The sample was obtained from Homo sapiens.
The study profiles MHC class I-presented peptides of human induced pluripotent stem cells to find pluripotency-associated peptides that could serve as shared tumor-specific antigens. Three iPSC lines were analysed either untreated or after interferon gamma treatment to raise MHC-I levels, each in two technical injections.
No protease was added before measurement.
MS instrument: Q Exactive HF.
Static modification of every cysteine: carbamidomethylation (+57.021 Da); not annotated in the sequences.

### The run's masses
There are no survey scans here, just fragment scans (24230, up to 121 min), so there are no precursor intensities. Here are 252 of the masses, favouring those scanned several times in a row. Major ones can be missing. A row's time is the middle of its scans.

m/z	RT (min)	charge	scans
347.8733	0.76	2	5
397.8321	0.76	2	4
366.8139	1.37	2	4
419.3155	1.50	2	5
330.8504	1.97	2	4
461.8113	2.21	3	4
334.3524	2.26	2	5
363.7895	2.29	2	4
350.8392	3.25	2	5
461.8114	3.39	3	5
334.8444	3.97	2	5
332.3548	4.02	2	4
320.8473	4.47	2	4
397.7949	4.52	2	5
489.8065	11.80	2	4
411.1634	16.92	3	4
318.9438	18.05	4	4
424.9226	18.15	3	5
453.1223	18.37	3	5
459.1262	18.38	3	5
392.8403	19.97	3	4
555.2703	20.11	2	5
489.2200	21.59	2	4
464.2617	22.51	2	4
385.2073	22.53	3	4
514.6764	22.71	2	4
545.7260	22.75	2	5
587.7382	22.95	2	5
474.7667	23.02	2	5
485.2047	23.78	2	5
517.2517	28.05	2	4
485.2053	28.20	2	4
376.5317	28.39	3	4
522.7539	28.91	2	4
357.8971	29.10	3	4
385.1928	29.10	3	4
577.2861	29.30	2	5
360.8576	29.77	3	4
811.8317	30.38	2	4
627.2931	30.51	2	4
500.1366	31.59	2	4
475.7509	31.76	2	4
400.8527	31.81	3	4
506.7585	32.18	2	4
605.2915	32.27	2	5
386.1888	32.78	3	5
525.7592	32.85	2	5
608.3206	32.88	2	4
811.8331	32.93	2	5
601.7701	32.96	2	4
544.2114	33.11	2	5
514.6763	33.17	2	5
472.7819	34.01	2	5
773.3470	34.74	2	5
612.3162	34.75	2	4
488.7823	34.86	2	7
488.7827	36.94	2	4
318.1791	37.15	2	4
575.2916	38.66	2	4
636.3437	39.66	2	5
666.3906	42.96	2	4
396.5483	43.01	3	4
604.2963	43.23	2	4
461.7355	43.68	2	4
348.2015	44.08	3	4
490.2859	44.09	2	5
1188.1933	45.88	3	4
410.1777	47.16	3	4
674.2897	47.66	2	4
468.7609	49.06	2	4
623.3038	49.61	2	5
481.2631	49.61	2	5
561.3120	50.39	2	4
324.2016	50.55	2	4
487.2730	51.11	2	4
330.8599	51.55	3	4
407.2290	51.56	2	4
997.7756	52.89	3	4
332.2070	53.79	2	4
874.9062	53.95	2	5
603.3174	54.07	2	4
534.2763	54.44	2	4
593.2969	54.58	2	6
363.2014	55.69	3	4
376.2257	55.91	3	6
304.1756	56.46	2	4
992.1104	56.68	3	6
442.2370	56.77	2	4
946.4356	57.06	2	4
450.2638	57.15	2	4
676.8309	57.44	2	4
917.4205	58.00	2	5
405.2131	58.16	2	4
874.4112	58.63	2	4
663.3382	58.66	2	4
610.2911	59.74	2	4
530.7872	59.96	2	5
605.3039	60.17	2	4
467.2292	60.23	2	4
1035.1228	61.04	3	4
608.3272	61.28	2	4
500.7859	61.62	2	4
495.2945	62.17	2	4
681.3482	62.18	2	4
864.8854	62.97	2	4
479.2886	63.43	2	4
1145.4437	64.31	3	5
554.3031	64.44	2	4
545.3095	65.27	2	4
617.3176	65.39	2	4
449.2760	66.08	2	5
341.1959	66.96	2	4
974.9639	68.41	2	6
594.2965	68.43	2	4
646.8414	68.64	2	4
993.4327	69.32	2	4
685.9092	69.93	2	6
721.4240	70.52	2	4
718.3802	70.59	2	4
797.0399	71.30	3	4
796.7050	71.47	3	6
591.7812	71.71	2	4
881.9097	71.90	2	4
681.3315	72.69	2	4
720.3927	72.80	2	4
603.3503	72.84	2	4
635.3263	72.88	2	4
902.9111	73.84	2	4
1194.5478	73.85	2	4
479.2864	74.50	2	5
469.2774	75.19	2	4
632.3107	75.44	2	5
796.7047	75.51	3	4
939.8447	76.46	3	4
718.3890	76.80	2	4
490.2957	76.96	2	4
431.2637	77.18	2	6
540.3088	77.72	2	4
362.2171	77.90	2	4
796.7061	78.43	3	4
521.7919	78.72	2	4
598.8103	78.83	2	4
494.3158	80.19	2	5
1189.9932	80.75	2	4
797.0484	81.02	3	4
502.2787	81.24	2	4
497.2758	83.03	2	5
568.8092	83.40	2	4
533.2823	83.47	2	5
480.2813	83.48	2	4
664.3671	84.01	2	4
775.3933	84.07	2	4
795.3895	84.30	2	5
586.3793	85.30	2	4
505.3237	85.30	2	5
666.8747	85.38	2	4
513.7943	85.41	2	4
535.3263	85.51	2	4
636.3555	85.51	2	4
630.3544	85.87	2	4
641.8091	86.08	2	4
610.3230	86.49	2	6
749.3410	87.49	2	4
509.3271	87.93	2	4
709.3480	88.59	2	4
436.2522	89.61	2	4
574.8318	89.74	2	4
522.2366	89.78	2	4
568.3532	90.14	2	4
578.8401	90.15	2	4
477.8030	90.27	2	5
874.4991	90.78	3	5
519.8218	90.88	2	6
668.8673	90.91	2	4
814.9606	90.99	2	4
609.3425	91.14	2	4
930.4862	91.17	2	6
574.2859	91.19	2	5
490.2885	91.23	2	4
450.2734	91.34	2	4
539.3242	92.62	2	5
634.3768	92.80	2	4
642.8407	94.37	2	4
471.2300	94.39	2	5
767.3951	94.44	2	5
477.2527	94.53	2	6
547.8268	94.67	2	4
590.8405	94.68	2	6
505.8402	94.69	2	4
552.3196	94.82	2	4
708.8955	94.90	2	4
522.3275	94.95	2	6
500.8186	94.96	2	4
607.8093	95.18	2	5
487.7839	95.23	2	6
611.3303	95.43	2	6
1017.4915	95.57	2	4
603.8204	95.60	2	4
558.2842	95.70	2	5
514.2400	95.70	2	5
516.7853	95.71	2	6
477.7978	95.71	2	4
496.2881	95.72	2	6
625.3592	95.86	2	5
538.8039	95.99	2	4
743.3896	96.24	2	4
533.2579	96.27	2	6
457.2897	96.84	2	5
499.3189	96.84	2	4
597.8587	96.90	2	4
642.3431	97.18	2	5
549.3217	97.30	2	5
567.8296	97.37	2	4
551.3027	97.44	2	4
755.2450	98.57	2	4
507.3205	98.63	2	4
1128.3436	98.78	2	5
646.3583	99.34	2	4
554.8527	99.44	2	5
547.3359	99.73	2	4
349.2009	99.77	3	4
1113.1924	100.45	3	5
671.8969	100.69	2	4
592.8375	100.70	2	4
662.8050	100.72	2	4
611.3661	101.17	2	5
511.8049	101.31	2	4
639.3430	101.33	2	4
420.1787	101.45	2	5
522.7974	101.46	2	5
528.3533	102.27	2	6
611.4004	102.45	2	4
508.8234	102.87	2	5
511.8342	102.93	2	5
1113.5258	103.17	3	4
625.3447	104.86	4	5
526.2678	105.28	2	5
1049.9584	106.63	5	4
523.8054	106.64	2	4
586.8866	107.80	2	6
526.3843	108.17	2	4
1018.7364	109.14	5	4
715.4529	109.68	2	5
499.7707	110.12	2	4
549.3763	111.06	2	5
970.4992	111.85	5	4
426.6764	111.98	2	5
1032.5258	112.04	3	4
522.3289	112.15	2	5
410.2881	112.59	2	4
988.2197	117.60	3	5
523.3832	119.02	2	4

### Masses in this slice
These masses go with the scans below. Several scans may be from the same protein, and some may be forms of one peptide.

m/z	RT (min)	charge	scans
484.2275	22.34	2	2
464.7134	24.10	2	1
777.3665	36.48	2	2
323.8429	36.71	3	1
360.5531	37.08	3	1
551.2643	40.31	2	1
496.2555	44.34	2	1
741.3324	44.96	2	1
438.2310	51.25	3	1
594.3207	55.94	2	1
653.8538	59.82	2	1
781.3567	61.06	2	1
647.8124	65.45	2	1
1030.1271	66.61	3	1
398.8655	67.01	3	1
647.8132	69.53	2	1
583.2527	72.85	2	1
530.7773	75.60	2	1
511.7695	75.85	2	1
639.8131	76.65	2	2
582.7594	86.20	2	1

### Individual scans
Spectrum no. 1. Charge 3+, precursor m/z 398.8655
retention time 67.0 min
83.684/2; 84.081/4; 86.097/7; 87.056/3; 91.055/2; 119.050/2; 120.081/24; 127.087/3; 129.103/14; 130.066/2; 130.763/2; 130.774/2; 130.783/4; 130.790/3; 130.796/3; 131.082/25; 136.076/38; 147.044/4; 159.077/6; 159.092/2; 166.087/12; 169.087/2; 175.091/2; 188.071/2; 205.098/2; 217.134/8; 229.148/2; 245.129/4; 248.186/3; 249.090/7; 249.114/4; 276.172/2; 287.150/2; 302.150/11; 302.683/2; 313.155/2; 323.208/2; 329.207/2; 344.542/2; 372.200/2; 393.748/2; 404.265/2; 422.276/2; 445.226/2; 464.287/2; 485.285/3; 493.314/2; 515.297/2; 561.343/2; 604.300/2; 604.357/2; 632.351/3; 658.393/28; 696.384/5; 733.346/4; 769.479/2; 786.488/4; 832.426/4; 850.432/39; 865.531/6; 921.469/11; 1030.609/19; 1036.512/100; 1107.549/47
Marked peaks: y1 +W at 205.098; y4 +GWR at 604.300; y5 +E at 733.346; y6++ +R at 445.226; y7 +F at 1036.512; y8 +A at 1107.549; b2 +SA at 159.077; a2 at 131.082; imm(F) at 120.081; imm(W) at 159.092
Top hit: SAFREGWRW
Match confidence: high
From: Recombining binding protein suppressor of hairless (RBPJ, Q06330)

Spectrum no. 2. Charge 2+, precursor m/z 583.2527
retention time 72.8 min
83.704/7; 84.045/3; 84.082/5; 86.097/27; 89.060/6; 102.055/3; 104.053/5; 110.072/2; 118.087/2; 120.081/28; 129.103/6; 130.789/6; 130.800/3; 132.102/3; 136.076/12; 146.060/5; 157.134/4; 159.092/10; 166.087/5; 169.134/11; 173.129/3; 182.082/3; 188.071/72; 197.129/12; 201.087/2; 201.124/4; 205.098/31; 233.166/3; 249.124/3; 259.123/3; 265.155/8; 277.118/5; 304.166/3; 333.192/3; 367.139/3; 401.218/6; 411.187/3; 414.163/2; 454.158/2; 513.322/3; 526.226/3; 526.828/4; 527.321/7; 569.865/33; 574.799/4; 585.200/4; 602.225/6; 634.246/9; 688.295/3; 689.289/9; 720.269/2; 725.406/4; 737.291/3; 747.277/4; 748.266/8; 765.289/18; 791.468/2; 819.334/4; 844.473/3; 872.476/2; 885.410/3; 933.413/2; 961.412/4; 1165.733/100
Marked peaks: y1 +W at 205.098; y2 +V at 304.166; y3 +P at 401.218; b6 at 634.246; b7 +M at 765.289; b9 +PV at 961.412; b7-H2O at 747.277; b7-NH3 at 748.266; a7 at 737.291; a9 at 933.413; imm(M) at 104.053; imm(Y) at 136.076; imm(W) at 159.092
Top hit: YPDSNGMPVW
Match confidence: fairly high
From: Protein Hikeshi (HIKESHI, Q53FT3)

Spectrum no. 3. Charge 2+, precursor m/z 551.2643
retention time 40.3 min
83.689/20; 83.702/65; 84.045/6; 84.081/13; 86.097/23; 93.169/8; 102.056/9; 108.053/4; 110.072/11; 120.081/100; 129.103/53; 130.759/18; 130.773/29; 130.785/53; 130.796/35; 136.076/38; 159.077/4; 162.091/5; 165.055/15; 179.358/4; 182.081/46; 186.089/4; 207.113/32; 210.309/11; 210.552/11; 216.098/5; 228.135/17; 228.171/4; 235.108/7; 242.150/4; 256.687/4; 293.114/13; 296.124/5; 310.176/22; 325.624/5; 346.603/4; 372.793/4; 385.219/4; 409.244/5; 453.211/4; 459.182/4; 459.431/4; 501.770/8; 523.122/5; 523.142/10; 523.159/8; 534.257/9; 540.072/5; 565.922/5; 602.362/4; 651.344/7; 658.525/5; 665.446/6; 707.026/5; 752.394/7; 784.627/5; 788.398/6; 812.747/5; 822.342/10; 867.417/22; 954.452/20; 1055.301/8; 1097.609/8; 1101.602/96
Marked peaks: y1 +Y at 182.081; y2 +K at 310.176; y3 +V at 409.244; y6 +NGA at 651.344; y7 +T at 752.394; y8 +D at 867.417; y9 +S at 954.452; b2 +FS at 235.108; a2 at 207.113; GAV internal at 228.135; imm(K-NH3) at 84.081; imm(F) at 120.081; imm(Y) at 136.076
Top hit: FSDTNGAVKY
Match confidence: high
From: Receptor-type tyrosine-protein phosphatase beta (PTPRB, P23467)

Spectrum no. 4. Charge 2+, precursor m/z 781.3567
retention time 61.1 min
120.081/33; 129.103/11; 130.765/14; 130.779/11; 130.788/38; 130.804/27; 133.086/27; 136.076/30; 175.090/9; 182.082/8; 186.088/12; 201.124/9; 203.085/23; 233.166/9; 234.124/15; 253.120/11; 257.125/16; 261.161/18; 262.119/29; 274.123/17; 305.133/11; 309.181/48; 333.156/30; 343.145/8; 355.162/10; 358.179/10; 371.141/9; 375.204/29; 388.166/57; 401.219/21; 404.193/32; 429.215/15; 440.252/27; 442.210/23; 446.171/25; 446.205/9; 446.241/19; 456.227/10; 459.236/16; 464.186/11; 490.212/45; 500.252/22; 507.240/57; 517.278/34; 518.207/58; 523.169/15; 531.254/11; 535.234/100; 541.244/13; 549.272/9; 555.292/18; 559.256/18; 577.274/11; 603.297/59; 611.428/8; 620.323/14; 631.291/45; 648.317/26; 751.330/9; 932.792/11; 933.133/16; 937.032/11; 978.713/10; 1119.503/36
Marked peaks: none
Top hit: no peptide assigned

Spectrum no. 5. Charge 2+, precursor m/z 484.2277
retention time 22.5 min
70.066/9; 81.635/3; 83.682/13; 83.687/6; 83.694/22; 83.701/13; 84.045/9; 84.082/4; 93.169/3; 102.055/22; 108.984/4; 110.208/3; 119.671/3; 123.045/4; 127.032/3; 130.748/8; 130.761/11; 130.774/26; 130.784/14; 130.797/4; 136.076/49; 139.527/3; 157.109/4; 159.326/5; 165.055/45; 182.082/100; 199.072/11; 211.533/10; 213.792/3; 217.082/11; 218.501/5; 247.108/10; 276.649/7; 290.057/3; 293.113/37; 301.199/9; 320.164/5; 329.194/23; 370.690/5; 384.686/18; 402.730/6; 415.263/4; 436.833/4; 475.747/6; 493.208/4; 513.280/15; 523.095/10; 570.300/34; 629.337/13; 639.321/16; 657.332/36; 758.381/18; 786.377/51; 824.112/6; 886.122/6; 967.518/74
Marked peaks: y1 +Y at 182.082; b3 +RTA at 329.194; b5 +PS at 513.280; b6 +G at 570.300; b7 +S at 657.332; b8 +E at 786.377; y2-H2O at 293.113; b6-H2O++ at 276.649; b7-H2O at 639.321; b7-H2O++ at 320.164; b8-H2O++ at 384.686; a3 at 301.199; a7 at 629.337; a8 at 758.381; SE-H2O internal at 199.072; SE internal at 217.082; imm(P) at 70.066; imm(E-H2O) at 84.045; imm(E) at 102.055; imm(Y) at 136.076
Top hit: RTAPSGSEY
Match confidence: high
From: Pleiotropic regulator 1 (PLRG1, O43660)

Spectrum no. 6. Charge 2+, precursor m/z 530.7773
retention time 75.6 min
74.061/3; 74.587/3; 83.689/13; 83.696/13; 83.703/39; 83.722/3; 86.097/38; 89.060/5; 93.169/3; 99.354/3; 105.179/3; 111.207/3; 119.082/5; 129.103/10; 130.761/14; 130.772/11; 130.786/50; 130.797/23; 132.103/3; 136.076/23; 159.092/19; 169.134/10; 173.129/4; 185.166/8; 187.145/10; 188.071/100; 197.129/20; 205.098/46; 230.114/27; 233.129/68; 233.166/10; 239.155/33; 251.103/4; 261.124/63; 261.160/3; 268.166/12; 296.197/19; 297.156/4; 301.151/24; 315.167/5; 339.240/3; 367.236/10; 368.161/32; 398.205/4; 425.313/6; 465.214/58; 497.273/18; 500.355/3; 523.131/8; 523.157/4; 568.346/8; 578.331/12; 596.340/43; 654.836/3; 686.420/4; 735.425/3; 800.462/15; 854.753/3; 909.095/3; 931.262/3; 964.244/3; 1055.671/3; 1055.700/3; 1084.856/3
Marked peaks: y1 +W at 205.098; y2 +Y at 368.161; y3 +P at 465.214; b2 +TQ at 230.114; b3 +A at 301.151; b4 +P at 398.205; b5 +V at 497.273; b6 +V at 596.340; b6-H2O at 578.331; a1 at 74.061; a6 at 568.346; APV internal at 268.166; PVV internal at 296.197; QAP internal at 297.156; APVV internal at 367.236; imm(Y) at 136.076; imm(W) at 159.092
Top hit: TQAPVVPYW
Match confidence: high
From: Nuclear pore complex protein Nup205 (NUP205, Q92621)

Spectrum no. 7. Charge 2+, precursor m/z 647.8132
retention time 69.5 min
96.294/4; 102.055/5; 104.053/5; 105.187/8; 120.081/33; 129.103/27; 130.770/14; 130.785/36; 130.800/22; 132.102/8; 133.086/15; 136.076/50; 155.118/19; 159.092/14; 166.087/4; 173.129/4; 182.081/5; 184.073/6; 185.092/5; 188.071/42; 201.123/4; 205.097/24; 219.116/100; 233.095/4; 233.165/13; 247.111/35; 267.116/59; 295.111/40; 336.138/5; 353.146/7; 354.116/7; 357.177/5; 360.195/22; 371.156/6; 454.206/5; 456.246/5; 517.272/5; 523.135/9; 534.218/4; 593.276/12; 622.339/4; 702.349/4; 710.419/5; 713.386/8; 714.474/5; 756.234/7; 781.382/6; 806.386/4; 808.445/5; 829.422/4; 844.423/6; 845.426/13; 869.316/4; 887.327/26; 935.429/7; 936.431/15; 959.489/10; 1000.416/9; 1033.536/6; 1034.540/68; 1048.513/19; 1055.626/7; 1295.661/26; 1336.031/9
Marked peaks: y1 +W at 205.097; y2 +M at 336.138; y4 +KE at 593.276; y6 +NV at 806.386; y7 +E at 935.429; y8 +L at 1048.513; b2 +M[+15.9949]V at 247.111; b3 +L at 360.195; b6 +ENV at 702.349; b8 +KE at 959.489; a2 at 219.116; LEN internal at 357.177; VLEN internal at 456.246; imm(E) at 102.055; imm(M) at 104.053; imm(W) at 159.092
Top hit: M[+15.9949]VLENVKEMW
Match confidence: high
From: Small nuclear ribonucleoprotein Sm D2 (SNRPD2, P62316)

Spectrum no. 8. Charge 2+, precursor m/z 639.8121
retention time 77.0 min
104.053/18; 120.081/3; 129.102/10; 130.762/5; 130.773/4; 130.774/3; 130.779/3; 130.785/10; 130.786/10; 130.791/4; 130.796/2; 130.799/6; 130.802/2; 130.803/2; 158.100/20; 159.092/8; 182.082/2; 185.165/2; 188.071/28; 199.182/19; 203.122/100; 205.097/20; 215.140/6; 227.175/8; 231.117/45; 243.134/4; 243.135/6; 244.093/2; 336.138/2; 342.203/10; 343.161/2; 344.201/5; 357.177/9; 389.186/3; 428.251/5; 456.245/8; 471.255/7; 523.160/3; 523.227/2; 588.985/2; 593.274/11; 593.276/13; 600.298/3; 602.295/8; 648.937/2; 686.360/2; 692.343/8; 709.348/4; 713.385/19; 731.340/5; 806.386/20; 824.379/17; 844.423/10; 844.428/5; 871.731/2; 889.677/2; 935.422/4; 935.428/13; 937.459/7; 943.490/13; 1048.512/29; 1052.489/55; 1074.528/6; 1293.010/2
Against scan 7, the neutral mass is about 16.00 Da lighter. Recurring here: scan 7's y1, y2, y4, y6, y7 and y8. Moved by the same mass: scan 7's b2 to 231.117, b3 to 344.201, b6 to 686.360, b8 to 943.490.
Marked peaks: y1 +W at 205.097; y2 +M at 336.138; y4 +KE at 593.276; y5 +V at 692.343; y6 +N at 806.386; y7 +E at 935.428; y8 +L at 1048.512; b2 +MV at 231.117; b3 +L at 344.201; b6 +ENV at 686.360; b8 +KE at 943.490; b9 +M at 1074.528; a2 at 203.122; LE-CO internal at 215.140; LE internal at 243.134; EN internal at 244.093; VLE internal at 342.203; ENV internal at 343.161; LEN internal at 357.177; KEM internal at 389.186; VLEN internal at 456.245; ENVK internal at 471.255; imm(M) at 104.053; imm(W) at 159.092
Top hit: MVLENVKEMW
Match confidence: high
From: Small nuclear ribonucleoprotein Sm D2 (SNRPD2, P62316)

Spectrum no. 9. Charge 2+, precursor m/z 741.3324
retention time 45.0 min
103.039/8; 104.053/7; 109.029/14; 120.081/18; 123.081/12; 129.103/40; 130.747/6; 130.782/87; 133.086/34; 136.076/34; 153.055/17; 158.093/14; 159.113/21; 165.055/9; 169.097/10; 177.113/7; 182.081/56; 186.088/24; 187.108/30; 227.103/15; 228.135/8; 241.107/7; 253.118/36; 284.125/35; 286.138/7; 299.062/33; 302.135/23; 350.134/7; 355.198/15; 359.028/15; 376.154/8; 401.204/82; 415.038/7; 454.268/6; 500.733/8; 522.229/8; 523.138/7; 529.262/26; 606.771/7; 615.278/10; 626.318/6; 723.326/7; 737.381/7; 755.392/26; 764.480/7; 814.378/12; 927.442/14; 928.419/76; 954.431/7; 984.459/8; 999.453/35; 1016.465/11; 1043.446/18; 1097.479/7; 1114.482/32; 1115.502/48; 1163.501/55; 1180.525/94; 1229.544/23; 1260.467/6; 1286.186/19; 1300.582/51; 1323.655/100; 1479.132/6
Marked peaks: y1 +Y at 182.081; y2 +A at 253.118; y9 at 954.431; y11 +PE at 1180.525; b2 +VS at 187.108; b3 +D at 302.135; b7 at 755.392; b9 +GD at 927.442; b10 +G at 984.459; b11 +M at 1115.502; b12 +N at 1229.544; b12++ at 615.278; b13 +A at 1300.582; y3-NH3 at 350.134; y11-NH3 at 1163.501; b2-H2O at 169.097; b3-H2O at 284.125; b7-H2O at 737.381; b11-H2O at 1097.479; b12-NH3++ at 606.771; a2 at 159.113; NA-CO internal at 158.093; NA internal at 186.088; PE internal at 227.103; PEK internal at 355.198; PEKV internal at 454.268; PEKVGD internal at 626.318; imm(M) at 104.053; imm(Y) at 136.076
Top hit: VSDPEKVGDGMNAY
Match confidence: high
From: Sorting nexin-2 (SNX2, O60749)

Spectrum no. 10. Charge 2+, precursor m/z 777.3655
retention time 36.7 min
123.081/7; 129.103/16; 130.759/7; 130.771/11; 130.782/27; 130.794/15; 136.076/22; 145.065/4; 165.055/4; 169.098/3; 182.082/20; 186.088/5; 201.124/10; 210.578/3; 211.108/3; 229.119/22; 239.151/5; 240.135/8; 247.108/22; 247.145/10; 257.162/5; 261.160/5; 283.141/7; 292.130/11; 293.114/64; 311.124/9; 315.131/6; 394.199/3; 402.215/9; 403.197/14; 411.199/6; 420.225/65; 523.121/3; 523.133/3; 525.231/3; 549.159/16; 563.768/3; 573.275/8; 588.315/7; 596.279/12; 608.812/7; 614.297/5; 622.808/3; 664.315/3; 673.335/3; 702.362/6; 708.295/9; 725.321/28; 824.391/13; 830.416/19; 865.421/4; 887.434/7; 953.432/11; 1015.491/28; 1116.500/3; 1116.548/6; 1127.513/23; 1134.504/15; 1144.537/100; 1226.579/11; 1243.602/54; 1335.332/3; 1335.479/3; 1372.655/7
Marked peaks: y1 +Y at 182.082; y2 +E at 311.124; y10 at 1134.504; b2 +KQ at 257.162; b3 +Y at 420.225; b5 +PA at 588.315; b6 +N at 702.362; b7 +Q at 830.416; b8 +G at 887.434; b9 +Q at 1015.491; b10 +E at 1144.537; b11 +V at 1243.602; b12 +E at 1372.655; y2-H2O at 293.114; y10-H2O at 1116.500; b2-H2O at 239.151; b2-NH3 at 240.135; b3-H2O at 402.215; b3-NH3 at 403.197; b10-NH3 at 1127.513; b10-H2O++ at 563.768; b11-NH3 at 1226.579; a10 at 1116.548; PA internal at 169.098; AN internal at 186.088; EV-CO internal at 201.124; EV-H2O internal at 211.108; EV internal at 229.119; PAN internal at 283.141; QY internal at 292.130; GQE internal at 315.131; PANQ internal at 411.199; PANQGQ internal at 596.279; imm(Y) at 136.076
Top hit: KQYPANQGQEVEY
Match confidence: high
From: Pleiotropic regulator 1 (PLRG1, O43660)

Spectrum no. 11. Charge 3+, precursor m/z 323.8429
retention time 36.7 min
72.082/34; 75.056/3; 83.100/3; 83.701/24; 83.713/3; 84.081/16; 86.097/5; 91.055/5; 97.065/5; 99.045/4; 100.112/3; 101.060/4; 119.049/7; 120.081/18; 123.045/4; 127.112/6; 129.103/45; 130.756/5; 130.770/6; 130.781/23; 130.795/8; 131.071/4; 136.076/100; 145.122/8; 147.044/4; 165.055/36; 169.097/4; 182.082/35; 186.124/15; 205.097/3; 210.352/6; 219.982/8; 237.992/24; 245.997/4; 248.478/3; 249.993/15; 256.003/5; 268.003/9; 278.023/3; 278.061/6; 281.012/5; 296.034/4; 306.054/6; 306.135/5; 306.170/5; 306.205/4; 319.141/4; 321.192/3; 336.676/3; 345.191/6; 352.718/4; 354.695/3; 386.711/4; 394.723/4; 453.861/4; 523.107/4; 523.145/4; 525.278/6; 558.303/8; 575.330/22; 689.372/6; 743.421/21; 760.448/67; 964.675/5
Marked peaks: y1 +Y at 182.082; b2 +GK at 186.124; b6 at 575.330; b7 +N at 689.372; b7++ at 345.191; b8++ +V at 394.723; b2-NH3 at 169.097; b6-NH3 at 558.303; b7-NH3++ at 336.676; FGN internal at 319.141; imm(V) at 72.082; imm(K-NH3) at 84.081; imm(F) at 120.081; imm(Y) at 136.076
Top hit: GKGKFGNVY
Match confidence: fairly high
From: Aurora kinase B (AURKB, Q96GD4) (or a close relative)

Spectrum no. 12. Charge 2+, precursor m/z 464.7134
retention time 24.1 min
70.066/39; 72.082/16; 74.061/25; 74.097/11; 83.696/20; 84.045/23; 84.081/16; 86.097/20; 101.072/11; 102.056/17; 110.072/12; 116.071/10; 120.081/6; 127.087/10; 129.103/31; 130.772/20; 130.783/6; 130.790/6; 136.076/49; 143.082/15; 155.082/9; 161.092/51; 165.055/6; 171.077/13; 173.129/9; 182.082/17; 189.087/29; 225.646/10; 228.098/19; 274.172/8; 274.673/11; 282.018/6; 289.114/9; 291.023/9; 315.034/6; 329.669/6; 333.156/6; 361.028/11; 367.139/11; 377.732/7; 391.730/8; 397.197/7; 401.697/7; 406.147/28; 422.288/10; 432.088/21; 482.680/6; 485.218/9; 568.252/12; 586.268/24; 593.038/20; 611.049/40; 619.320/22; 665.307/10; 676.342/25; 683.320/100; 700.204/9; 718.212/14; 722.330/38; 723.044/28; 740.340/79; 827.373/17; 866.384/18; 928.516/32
Marked peaks: y1 +Y at 182.082; y3 +M[+15.9949]R at 485.218; y4 +T at 586.268; y5 +P at 683.320; y6 +G at 740.340; y7 +S at 827.373; b2 +TS at 189.087; y4-H2O at 568.252; y5-CH4SO at 619.320; y5-H2O at 665.307; y5-H2O++ at 333.156; y6-CH4SO at 676.342; y6-H2O at 722.330; b2-H2O at 171.077; b3-H2O at 228.098; a1 at 74.061; a2 at 161.092; GP-CO internal at 127.087; GP internal at 155.082; imm(P) at 70.066; imm(Y) at 136.076
Top hit: TSGPTM[+15.9949]RY
Match confidence: high
From: Nuclear pore complex protein Nup205 (NUP205, Q92621)

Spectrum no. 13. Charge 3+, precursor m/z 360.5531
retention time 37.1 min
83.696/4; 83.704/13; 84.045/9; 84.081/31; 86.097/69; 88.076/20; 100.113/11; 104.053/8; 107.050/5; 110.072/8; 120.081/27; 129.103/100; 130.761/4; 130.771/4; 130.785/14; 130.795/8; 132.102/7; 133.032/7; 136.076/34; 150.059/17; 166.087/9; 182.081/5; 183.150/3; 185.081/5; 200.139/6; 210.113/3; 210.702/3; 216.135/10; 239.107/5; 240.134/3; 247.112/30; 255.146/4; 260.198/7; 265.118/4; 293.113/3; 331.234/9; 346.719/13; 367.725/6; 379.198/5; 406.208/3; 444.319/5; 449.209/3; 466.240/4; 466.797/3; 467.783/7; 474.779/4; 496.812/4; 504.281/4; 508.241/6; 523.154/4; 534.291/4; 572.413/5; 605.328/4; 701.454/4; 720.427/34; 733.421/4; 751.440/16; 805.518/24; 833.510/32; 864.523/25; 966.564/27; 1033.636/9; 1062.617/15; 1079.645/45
Marked peaks: y1 +I at 132.102; y2 +K at 260.198; y3 +A at 331.234; y4 +L at 444.319; y5 +K at 572.413; y6 +E at 701.454; y7 +Y at 864.523; y8++ +K at 496.812; b2 +SK at 216.135; b3 +Y at 379.198; b4 +E at 508.241; b8++ at 474.779; parent at 1079.645; YEKL internal at 534.291; imm(E-H2O) at 84.045; imm(K-NH3) at 84.081; imm(L/I) at 86.097; imm(Y) at 136.076
Top hit: SKYEKLAKI
Match confidence: high
From: Cyclin-dependent kinase 9 (CDK9, P50750)

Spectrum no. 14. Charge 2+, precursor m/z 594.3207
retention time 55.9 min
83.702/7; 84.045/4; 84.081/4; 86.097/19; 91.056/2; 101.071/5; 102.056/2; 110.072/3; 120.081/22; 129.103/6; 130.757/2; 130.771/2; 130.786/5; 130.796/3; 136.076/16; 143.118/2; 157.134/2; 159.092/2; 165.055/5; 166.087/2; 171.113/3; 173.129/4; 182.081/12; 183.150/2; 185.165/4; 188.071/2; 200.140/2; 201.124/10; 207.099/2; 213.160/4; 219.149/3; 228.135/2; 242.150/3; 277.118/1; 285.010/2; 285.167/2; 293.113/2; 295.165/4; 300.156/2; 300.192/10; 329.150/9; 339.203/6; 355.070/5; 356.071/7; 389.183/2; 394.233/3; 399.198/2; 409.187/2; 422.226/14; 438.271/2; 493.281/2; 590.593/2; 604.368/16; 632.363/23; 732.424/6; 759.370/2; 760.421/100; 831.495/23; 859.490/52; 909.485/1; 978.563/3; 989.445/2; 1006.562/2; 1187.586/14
Marked peaks: y1 +Y at 182.081; y2 +F at 329.150; b2 +RQ at 285.167; b3 +H at 422.226; b5 +PI at 632.363; b6 +Q at 760.421; b7 +V at 859.490; b8 +F at 1006.562; a3 at 394.233; a5 at 604.368; a6 at 732.424; a7 at 831.495; a8 at 978.563; QV-CO internal at 200.140; QV internal at 228.135; IQ internal at 242.150; PIQ internal at 339.203; PIQV internal at 438.271; imm(Q-NH3) at 84.045; imm(L/I) at 86.097; imm(Q) at 101.071; imm(H) at 110.072; imm(F) at 120.081; imm(Y) at 136.076
Top hit: RQHPIQVFY
Match confidence: high
From: ATP-dependent RNA helicase DHX33 (DHX33, Q9H6R0)

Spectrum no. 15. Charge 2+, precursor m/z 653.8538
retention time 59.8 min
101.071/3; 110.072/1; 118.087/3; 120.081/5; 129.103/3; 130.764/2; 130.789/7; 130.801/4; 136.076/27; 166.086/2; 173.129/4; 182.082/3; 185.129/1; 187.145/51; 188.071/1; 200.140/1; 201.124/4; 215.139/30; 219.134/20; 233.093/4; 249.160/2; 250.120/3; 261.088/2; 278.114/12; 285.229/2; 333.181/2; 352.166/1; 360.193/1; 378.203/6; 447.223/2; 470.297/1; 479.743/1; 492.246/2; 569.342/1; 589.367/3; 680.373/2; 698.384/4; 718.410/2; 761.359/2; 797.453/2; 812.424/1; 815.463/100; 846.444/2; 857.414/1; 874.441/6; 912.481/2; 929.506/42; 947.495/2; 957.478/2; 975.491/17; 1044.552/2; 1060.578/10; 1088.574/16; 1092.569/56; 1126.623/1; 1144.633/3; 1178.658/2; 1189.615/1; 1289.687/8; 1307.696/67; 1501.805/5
Marked peaks: y1 +V at 118.087; y2 +T at 219.134; y5 +RTI at 589.367; y6 +E at 718.410; y7 +P at 815.463; y8 +N at 929.506; y9 +Y at 1092.569; b2 +TL at 215.139; b3 +Y at 378.203; b4 +N at 492.246; b7 +PER at 874.441; b8 +T at 975.491; b9 +I at 1088.574; b10 +T at 1189.615; y2-H2O at 201.124; y7-H2O at 797.453; y8-NH3 at 912.481; b3-H2O at 360.193; b7-NH3 at 857.414; b8-H2O at 957.478; a2 at 187.145; a7 at 846.444; a8 at 947.495; a9 at 1060.578; YN-CO internal at 250.120; YN internal at 278.114; PERTIT internal at 698.384; imm(Y) at 136.076
Top hit: TLYNPERTITV
Match confidence: high
From: Insulin-like growth factor 2 mRNA-binding protein 1 (IGF2BP1, Q9NZI8) (or a close relative)

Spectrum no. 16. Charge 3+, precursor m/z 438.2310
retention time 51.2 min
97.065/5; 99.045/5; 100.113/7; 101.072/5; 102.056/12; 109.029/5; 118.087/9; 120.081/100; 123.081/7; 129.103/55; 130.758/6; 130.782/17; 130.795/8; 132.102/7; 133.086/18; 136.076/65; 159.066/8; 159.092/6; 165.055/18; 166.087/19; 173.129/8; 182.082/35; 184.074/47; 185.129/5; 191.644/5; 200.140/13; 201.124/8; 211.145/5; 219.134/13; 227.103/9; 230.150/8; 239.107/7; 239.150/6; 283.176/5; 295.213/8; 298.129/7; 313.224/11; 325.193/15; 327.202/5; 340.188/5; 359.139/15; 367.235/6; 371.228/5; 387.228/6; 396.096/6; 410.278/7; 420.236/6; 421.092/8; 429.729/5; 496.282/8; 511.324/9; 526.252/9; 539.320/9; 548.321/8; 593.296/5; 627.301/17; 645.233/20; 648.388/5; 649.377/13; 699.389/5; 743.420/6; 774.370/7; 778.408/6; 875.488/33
Marked peaks: y1 +Y at 182.082; y4 +KSE at 526.252; y5 +T at 627.301; y6 +F at 774.370; b2 +AK at 200.140; b3 +L at 313.224; b4 +P at 410.278; b5 +E at 539.320; b3-H2O at 295.213; a5 at 511.324; LPE internal at 340.188; imm(E) at 102.056; imm(F) at 120.081; imm(Y) at 136.076
Top hit: AKLPEFTKSEY
Match confidence: high
From: Kelch-like protein 24 (KLHL24, Q6TFL4)

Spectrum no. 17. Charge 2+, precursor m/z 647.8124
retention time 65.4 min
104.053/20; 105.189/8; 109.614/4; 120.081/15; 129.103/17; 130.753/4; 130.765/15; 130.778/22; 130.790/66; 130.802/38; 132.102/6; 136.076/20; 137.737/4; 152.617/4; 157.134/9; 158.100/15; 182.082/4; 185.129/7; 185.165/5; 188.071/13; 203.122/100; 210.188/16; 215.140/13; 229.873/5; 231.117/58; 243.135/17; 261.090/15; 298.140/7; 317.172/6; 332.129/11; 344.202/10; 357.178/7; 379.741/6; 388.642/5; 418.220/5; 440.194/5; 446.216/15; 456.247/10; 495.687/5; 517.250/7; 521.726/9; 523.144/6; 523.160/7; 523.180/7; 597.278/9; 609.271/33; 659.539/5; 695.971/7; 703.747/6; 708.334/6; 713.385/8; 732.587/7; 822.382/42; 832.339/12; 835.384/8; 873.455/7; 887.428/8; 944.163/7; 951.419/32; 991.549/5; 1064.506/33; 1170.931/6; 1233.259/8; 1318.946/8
Compared with scan 8, this peptide measures about 16.00 Da heavier. Recurring here: that scan's b2 and b3. Moved by the same mass: scan 8's y4 to 609.271, y5 to 708.334, y6 to 822.382, y7 to 951.419, y8 to 1064.506.
Marked peaks: y4 at 609.271; y5 +V at 708.334; y6 +N at 822.382; y7 +E at 951.419; y8 +L at 1064.506; b2 +MV at 231.117; b3 +L at 344.202; y7-CH4SO at 887.428; a2 at 203.122; LEN internal at 357.178; VLEN internal at 456.247; imm(M) at 104.053
Top hit: MVLENVKEM[+15.9949]W
Match confidence: high
From: Small nuclear ribonucleoprotein Sm D2 (SNRPD2, P62316)

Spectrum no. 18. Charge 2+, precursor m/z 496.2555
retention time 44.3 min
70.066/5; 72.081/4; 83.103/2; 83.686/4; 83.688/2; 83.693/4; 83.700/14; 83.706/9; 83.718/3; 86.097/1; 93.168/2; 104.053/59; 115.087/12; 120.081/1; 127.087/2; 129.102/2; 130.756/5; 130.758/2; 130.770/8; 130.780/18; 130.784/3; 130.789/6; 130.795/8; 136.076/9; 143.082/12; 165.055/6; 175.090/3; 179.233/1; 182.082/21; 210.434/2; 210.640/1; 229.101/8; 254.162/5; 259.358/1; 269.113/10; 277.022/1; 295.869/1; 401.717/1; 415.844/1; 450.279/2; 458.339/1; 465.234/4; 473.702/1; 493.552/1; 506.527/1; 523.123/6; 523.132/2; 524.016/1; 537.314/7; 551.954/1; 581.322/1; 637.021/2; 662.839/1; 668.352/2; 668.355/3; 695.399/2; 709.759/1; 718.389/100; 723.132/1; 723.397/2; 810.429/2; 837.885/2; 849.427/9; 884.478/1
Marked peaks: y1 +Y at 182.082; y2 +S at 269.113; y4 +PV at 465.234; y6 +PR at 718.389; y7 +M at 849.427; b2 +AA at 143.082; b7 at 723.397; b8 +S at 810.429; a2 at 115.087; a7 at 695.399; MP internal at 229.101; PR internal at 254.162; PRPV internal at 450.279; PRPVS internal at 537.314; imm(P) at 70.066; imm(V) at 72.081; imm(M) at 104.053; imm(Y) at 136.076
Top hit: AAMPRPVSY
Match confidence: high
From: Kelch-like protein 24 (KLHL24, Q6TFL4)

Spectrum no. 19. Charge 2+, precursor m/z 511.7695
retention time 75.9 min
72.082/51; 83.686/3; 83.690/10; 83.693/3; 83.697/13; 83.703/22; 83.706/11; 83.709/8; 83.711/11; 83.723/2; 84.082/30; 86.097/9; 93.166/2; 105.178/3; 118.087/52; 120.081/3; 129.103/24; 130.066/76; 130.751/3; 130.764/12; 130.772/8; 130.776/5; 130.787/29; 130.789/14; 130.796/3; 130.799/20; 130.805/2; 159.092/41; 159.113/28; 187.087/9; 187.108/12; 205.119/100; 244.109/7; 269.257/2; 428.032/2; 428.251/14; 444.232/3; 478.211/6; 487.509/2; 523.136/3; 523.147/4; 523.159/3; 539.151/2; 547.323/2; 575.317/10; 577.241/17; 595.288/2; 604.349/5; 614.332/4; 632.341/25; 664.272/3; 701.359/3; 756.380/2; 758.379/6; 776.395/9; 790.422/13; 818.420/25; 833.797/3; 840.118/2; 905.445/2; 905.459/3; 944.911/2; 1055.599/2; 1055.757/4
Marked peaks: y1 +V at 118.087; y2 +S at 205.119; y5 +FGW at 595.288; b4 at 428.251; b5 +F at 575.317; b6 +G at 632.341; b7 +W at 818.420; b8 +S at 905.445; y2-H2O at 187.108; b6-H2O at 614.332; a5 at 547.323; a6 at 604.349; a7 at 790.422; GW internal at 244.109; FGWS internal at 478.211; imm(V) at 72.082; imm(K-NH3) at 84.082; imm(L/I) at 86.097; imm(F) at 120.081; imm(W) at 159.092
Top hit: KIADFGWSV
Match confidence: high
From: Aurora kinase B (AURKB, Q96GD4) (or a close relative)

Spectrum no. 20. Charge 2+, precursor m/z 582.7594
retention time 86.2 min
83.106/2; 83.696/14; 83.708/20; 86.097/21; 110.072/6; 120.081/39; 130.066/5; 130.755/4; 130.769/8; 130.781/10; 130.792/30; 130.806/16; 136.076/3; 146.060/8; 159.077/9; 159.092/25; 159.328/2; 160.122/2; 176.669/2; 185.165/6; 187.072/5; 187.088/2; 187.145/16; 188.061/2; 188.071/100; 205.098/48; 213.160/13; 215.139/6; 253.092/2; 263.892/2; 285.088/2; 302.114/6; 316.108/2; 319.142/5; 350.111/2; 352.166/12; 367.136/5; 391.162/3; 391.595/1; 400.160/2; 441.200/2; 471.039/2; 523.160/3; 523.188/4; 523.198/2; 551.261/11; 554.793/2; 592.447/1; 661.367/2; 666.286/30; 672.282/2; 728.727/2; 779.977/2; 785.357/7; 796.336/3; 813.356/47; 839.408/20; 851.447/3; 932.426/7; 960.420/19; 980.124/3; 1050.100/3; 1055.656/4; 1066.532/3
Marked peaks: y1 +W at 205.098; y2 +F at 352.166; b2 +DA at 187.072; b5 +LNH at 551.261; b6 +D at 666.286; b7 +F at 813.356; b8 +F at 960.420; y1-H2O at 187.088; b7-NH3 at 796.336; a2 at 159.077; a7 at 785.357; a8 at 932.426; HD internal at 253.092; NHD internal at 367.136; HDF internal at 400.160; imm(L/I) at 86.097; imm(H) at 110.072; imm(F) at 120.081; imm(W) at 159.092
Top hit: DALNHDFFW
Match confidence: high
From: Cyclin-dependent kinase 9 (CDK9, P50750)

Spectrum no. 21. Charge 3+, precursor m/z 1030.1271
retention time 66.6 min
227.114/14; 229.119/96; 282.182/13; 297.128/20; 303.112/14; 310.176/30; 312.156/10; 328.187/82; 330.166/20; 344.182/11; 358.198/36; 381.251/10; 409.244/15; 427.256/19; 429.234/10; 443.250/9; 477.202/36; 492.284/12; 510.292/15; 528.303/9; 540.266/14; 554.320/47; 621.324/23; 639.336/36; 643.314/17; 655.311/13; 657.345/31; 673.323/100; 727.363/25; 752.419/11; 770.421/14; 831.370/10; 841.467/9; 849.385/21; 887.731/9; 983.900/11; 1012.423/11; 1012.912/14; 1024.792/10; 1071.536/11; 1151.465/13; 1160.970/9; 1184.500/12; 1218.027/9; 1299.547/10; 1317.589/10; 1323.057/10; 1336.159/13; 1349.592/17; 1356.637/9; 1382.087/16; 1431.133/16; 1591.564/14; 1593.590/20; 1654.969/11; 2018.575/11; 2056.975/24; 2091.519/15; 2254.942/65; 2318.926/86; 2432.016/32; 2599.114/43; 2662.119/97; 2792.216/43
Marked peaks: none
Top hit: no reliable match

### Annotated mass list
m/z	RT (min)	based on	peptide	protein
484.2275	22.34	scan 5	RTAPSGSEY	PLRG1
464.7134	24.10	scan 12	TSGPTM[+15.9949]RY	NUP205
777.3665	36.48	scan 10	KQYPANQGQEVEY	PLRG1
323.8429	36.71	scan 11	GKGKFGNVY	AURKB (or a close relative)
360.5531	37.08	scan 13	SKYEKLAKI	CDK9
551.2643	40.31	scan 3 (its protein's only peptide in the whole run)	FSDTNGAVKY	PTPRB (rests on one peptide)
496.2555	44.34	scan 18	AAMPRPVSY	KLHL24
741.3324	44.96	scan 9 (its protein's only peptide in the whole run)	VSDPEKVGDGMNAY	SNX2 (rests on one peptide)
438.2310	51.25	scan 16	AKLPEFTKSEY	KLHL24
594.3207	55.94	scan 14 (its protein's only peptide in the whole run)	RQHPIQVFY	DHX33 (rests on one peptide)
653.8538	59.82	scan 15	TLYNPERTITV	IGF2BP1 (or a close relative)
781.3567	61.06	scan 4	not assigned	-
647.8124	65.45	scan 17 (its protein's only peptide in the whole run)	MVLENVKEM[+15.9949]W	SNRPD2 (rests on one peptide)
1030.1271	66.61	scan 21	not assigned	-
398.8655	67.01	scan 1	SAFREGWRW	RBPJ
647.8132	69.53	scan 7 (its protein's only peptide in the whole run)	M[+15.9949]VLENVKEMW	SNRPD2 (rests on one peptide)
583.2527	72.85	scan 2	YPDSNGMPVW	HIKESHI
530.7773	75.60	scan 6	TQAPVVPYW	NUP205
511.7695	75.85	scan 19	KIADFGWSV	AURKB (or a close relative)
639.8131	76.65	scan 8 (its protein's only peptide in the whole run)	MVLENVKEMW	SNRPD2 (rests on one peptide)
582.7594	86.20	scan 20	DALNHDFFW	CDK9

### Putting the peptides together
- Scans 5 and 10: 2 peptides of Pleiotropic regulator 1 (PLRG1, O43660). These scans cover residues 80-92 and 140-148 of its 514 residues.
- Scans 6 and 12: 2 peptides of Nuclear pore complex protein Nup205 (NUP205, Q92621). These scans cover residues 1076-1083 and 1799-1807 of its 2012 residues.
- Scans 11 and 19: 2 peptides of Aurora kinase B (AURKB, Q96GD4). These scans cover residues 84-92 and 215-223 of its 344 residues. Each could also come from a close relative.
- Scans 13 and 20: 2 peptides of Cyclin-dependent kinase 9 (CDK9, P50750). These scans cover residues 17-25 and 308-316 of its 372 residues.
- Scans 16 and 18: 2 peptides of Kelch-like protein 24 (KLHL24, Q6TFL4). These scans cover residues 346-356 and 576-584 of its 600 residues.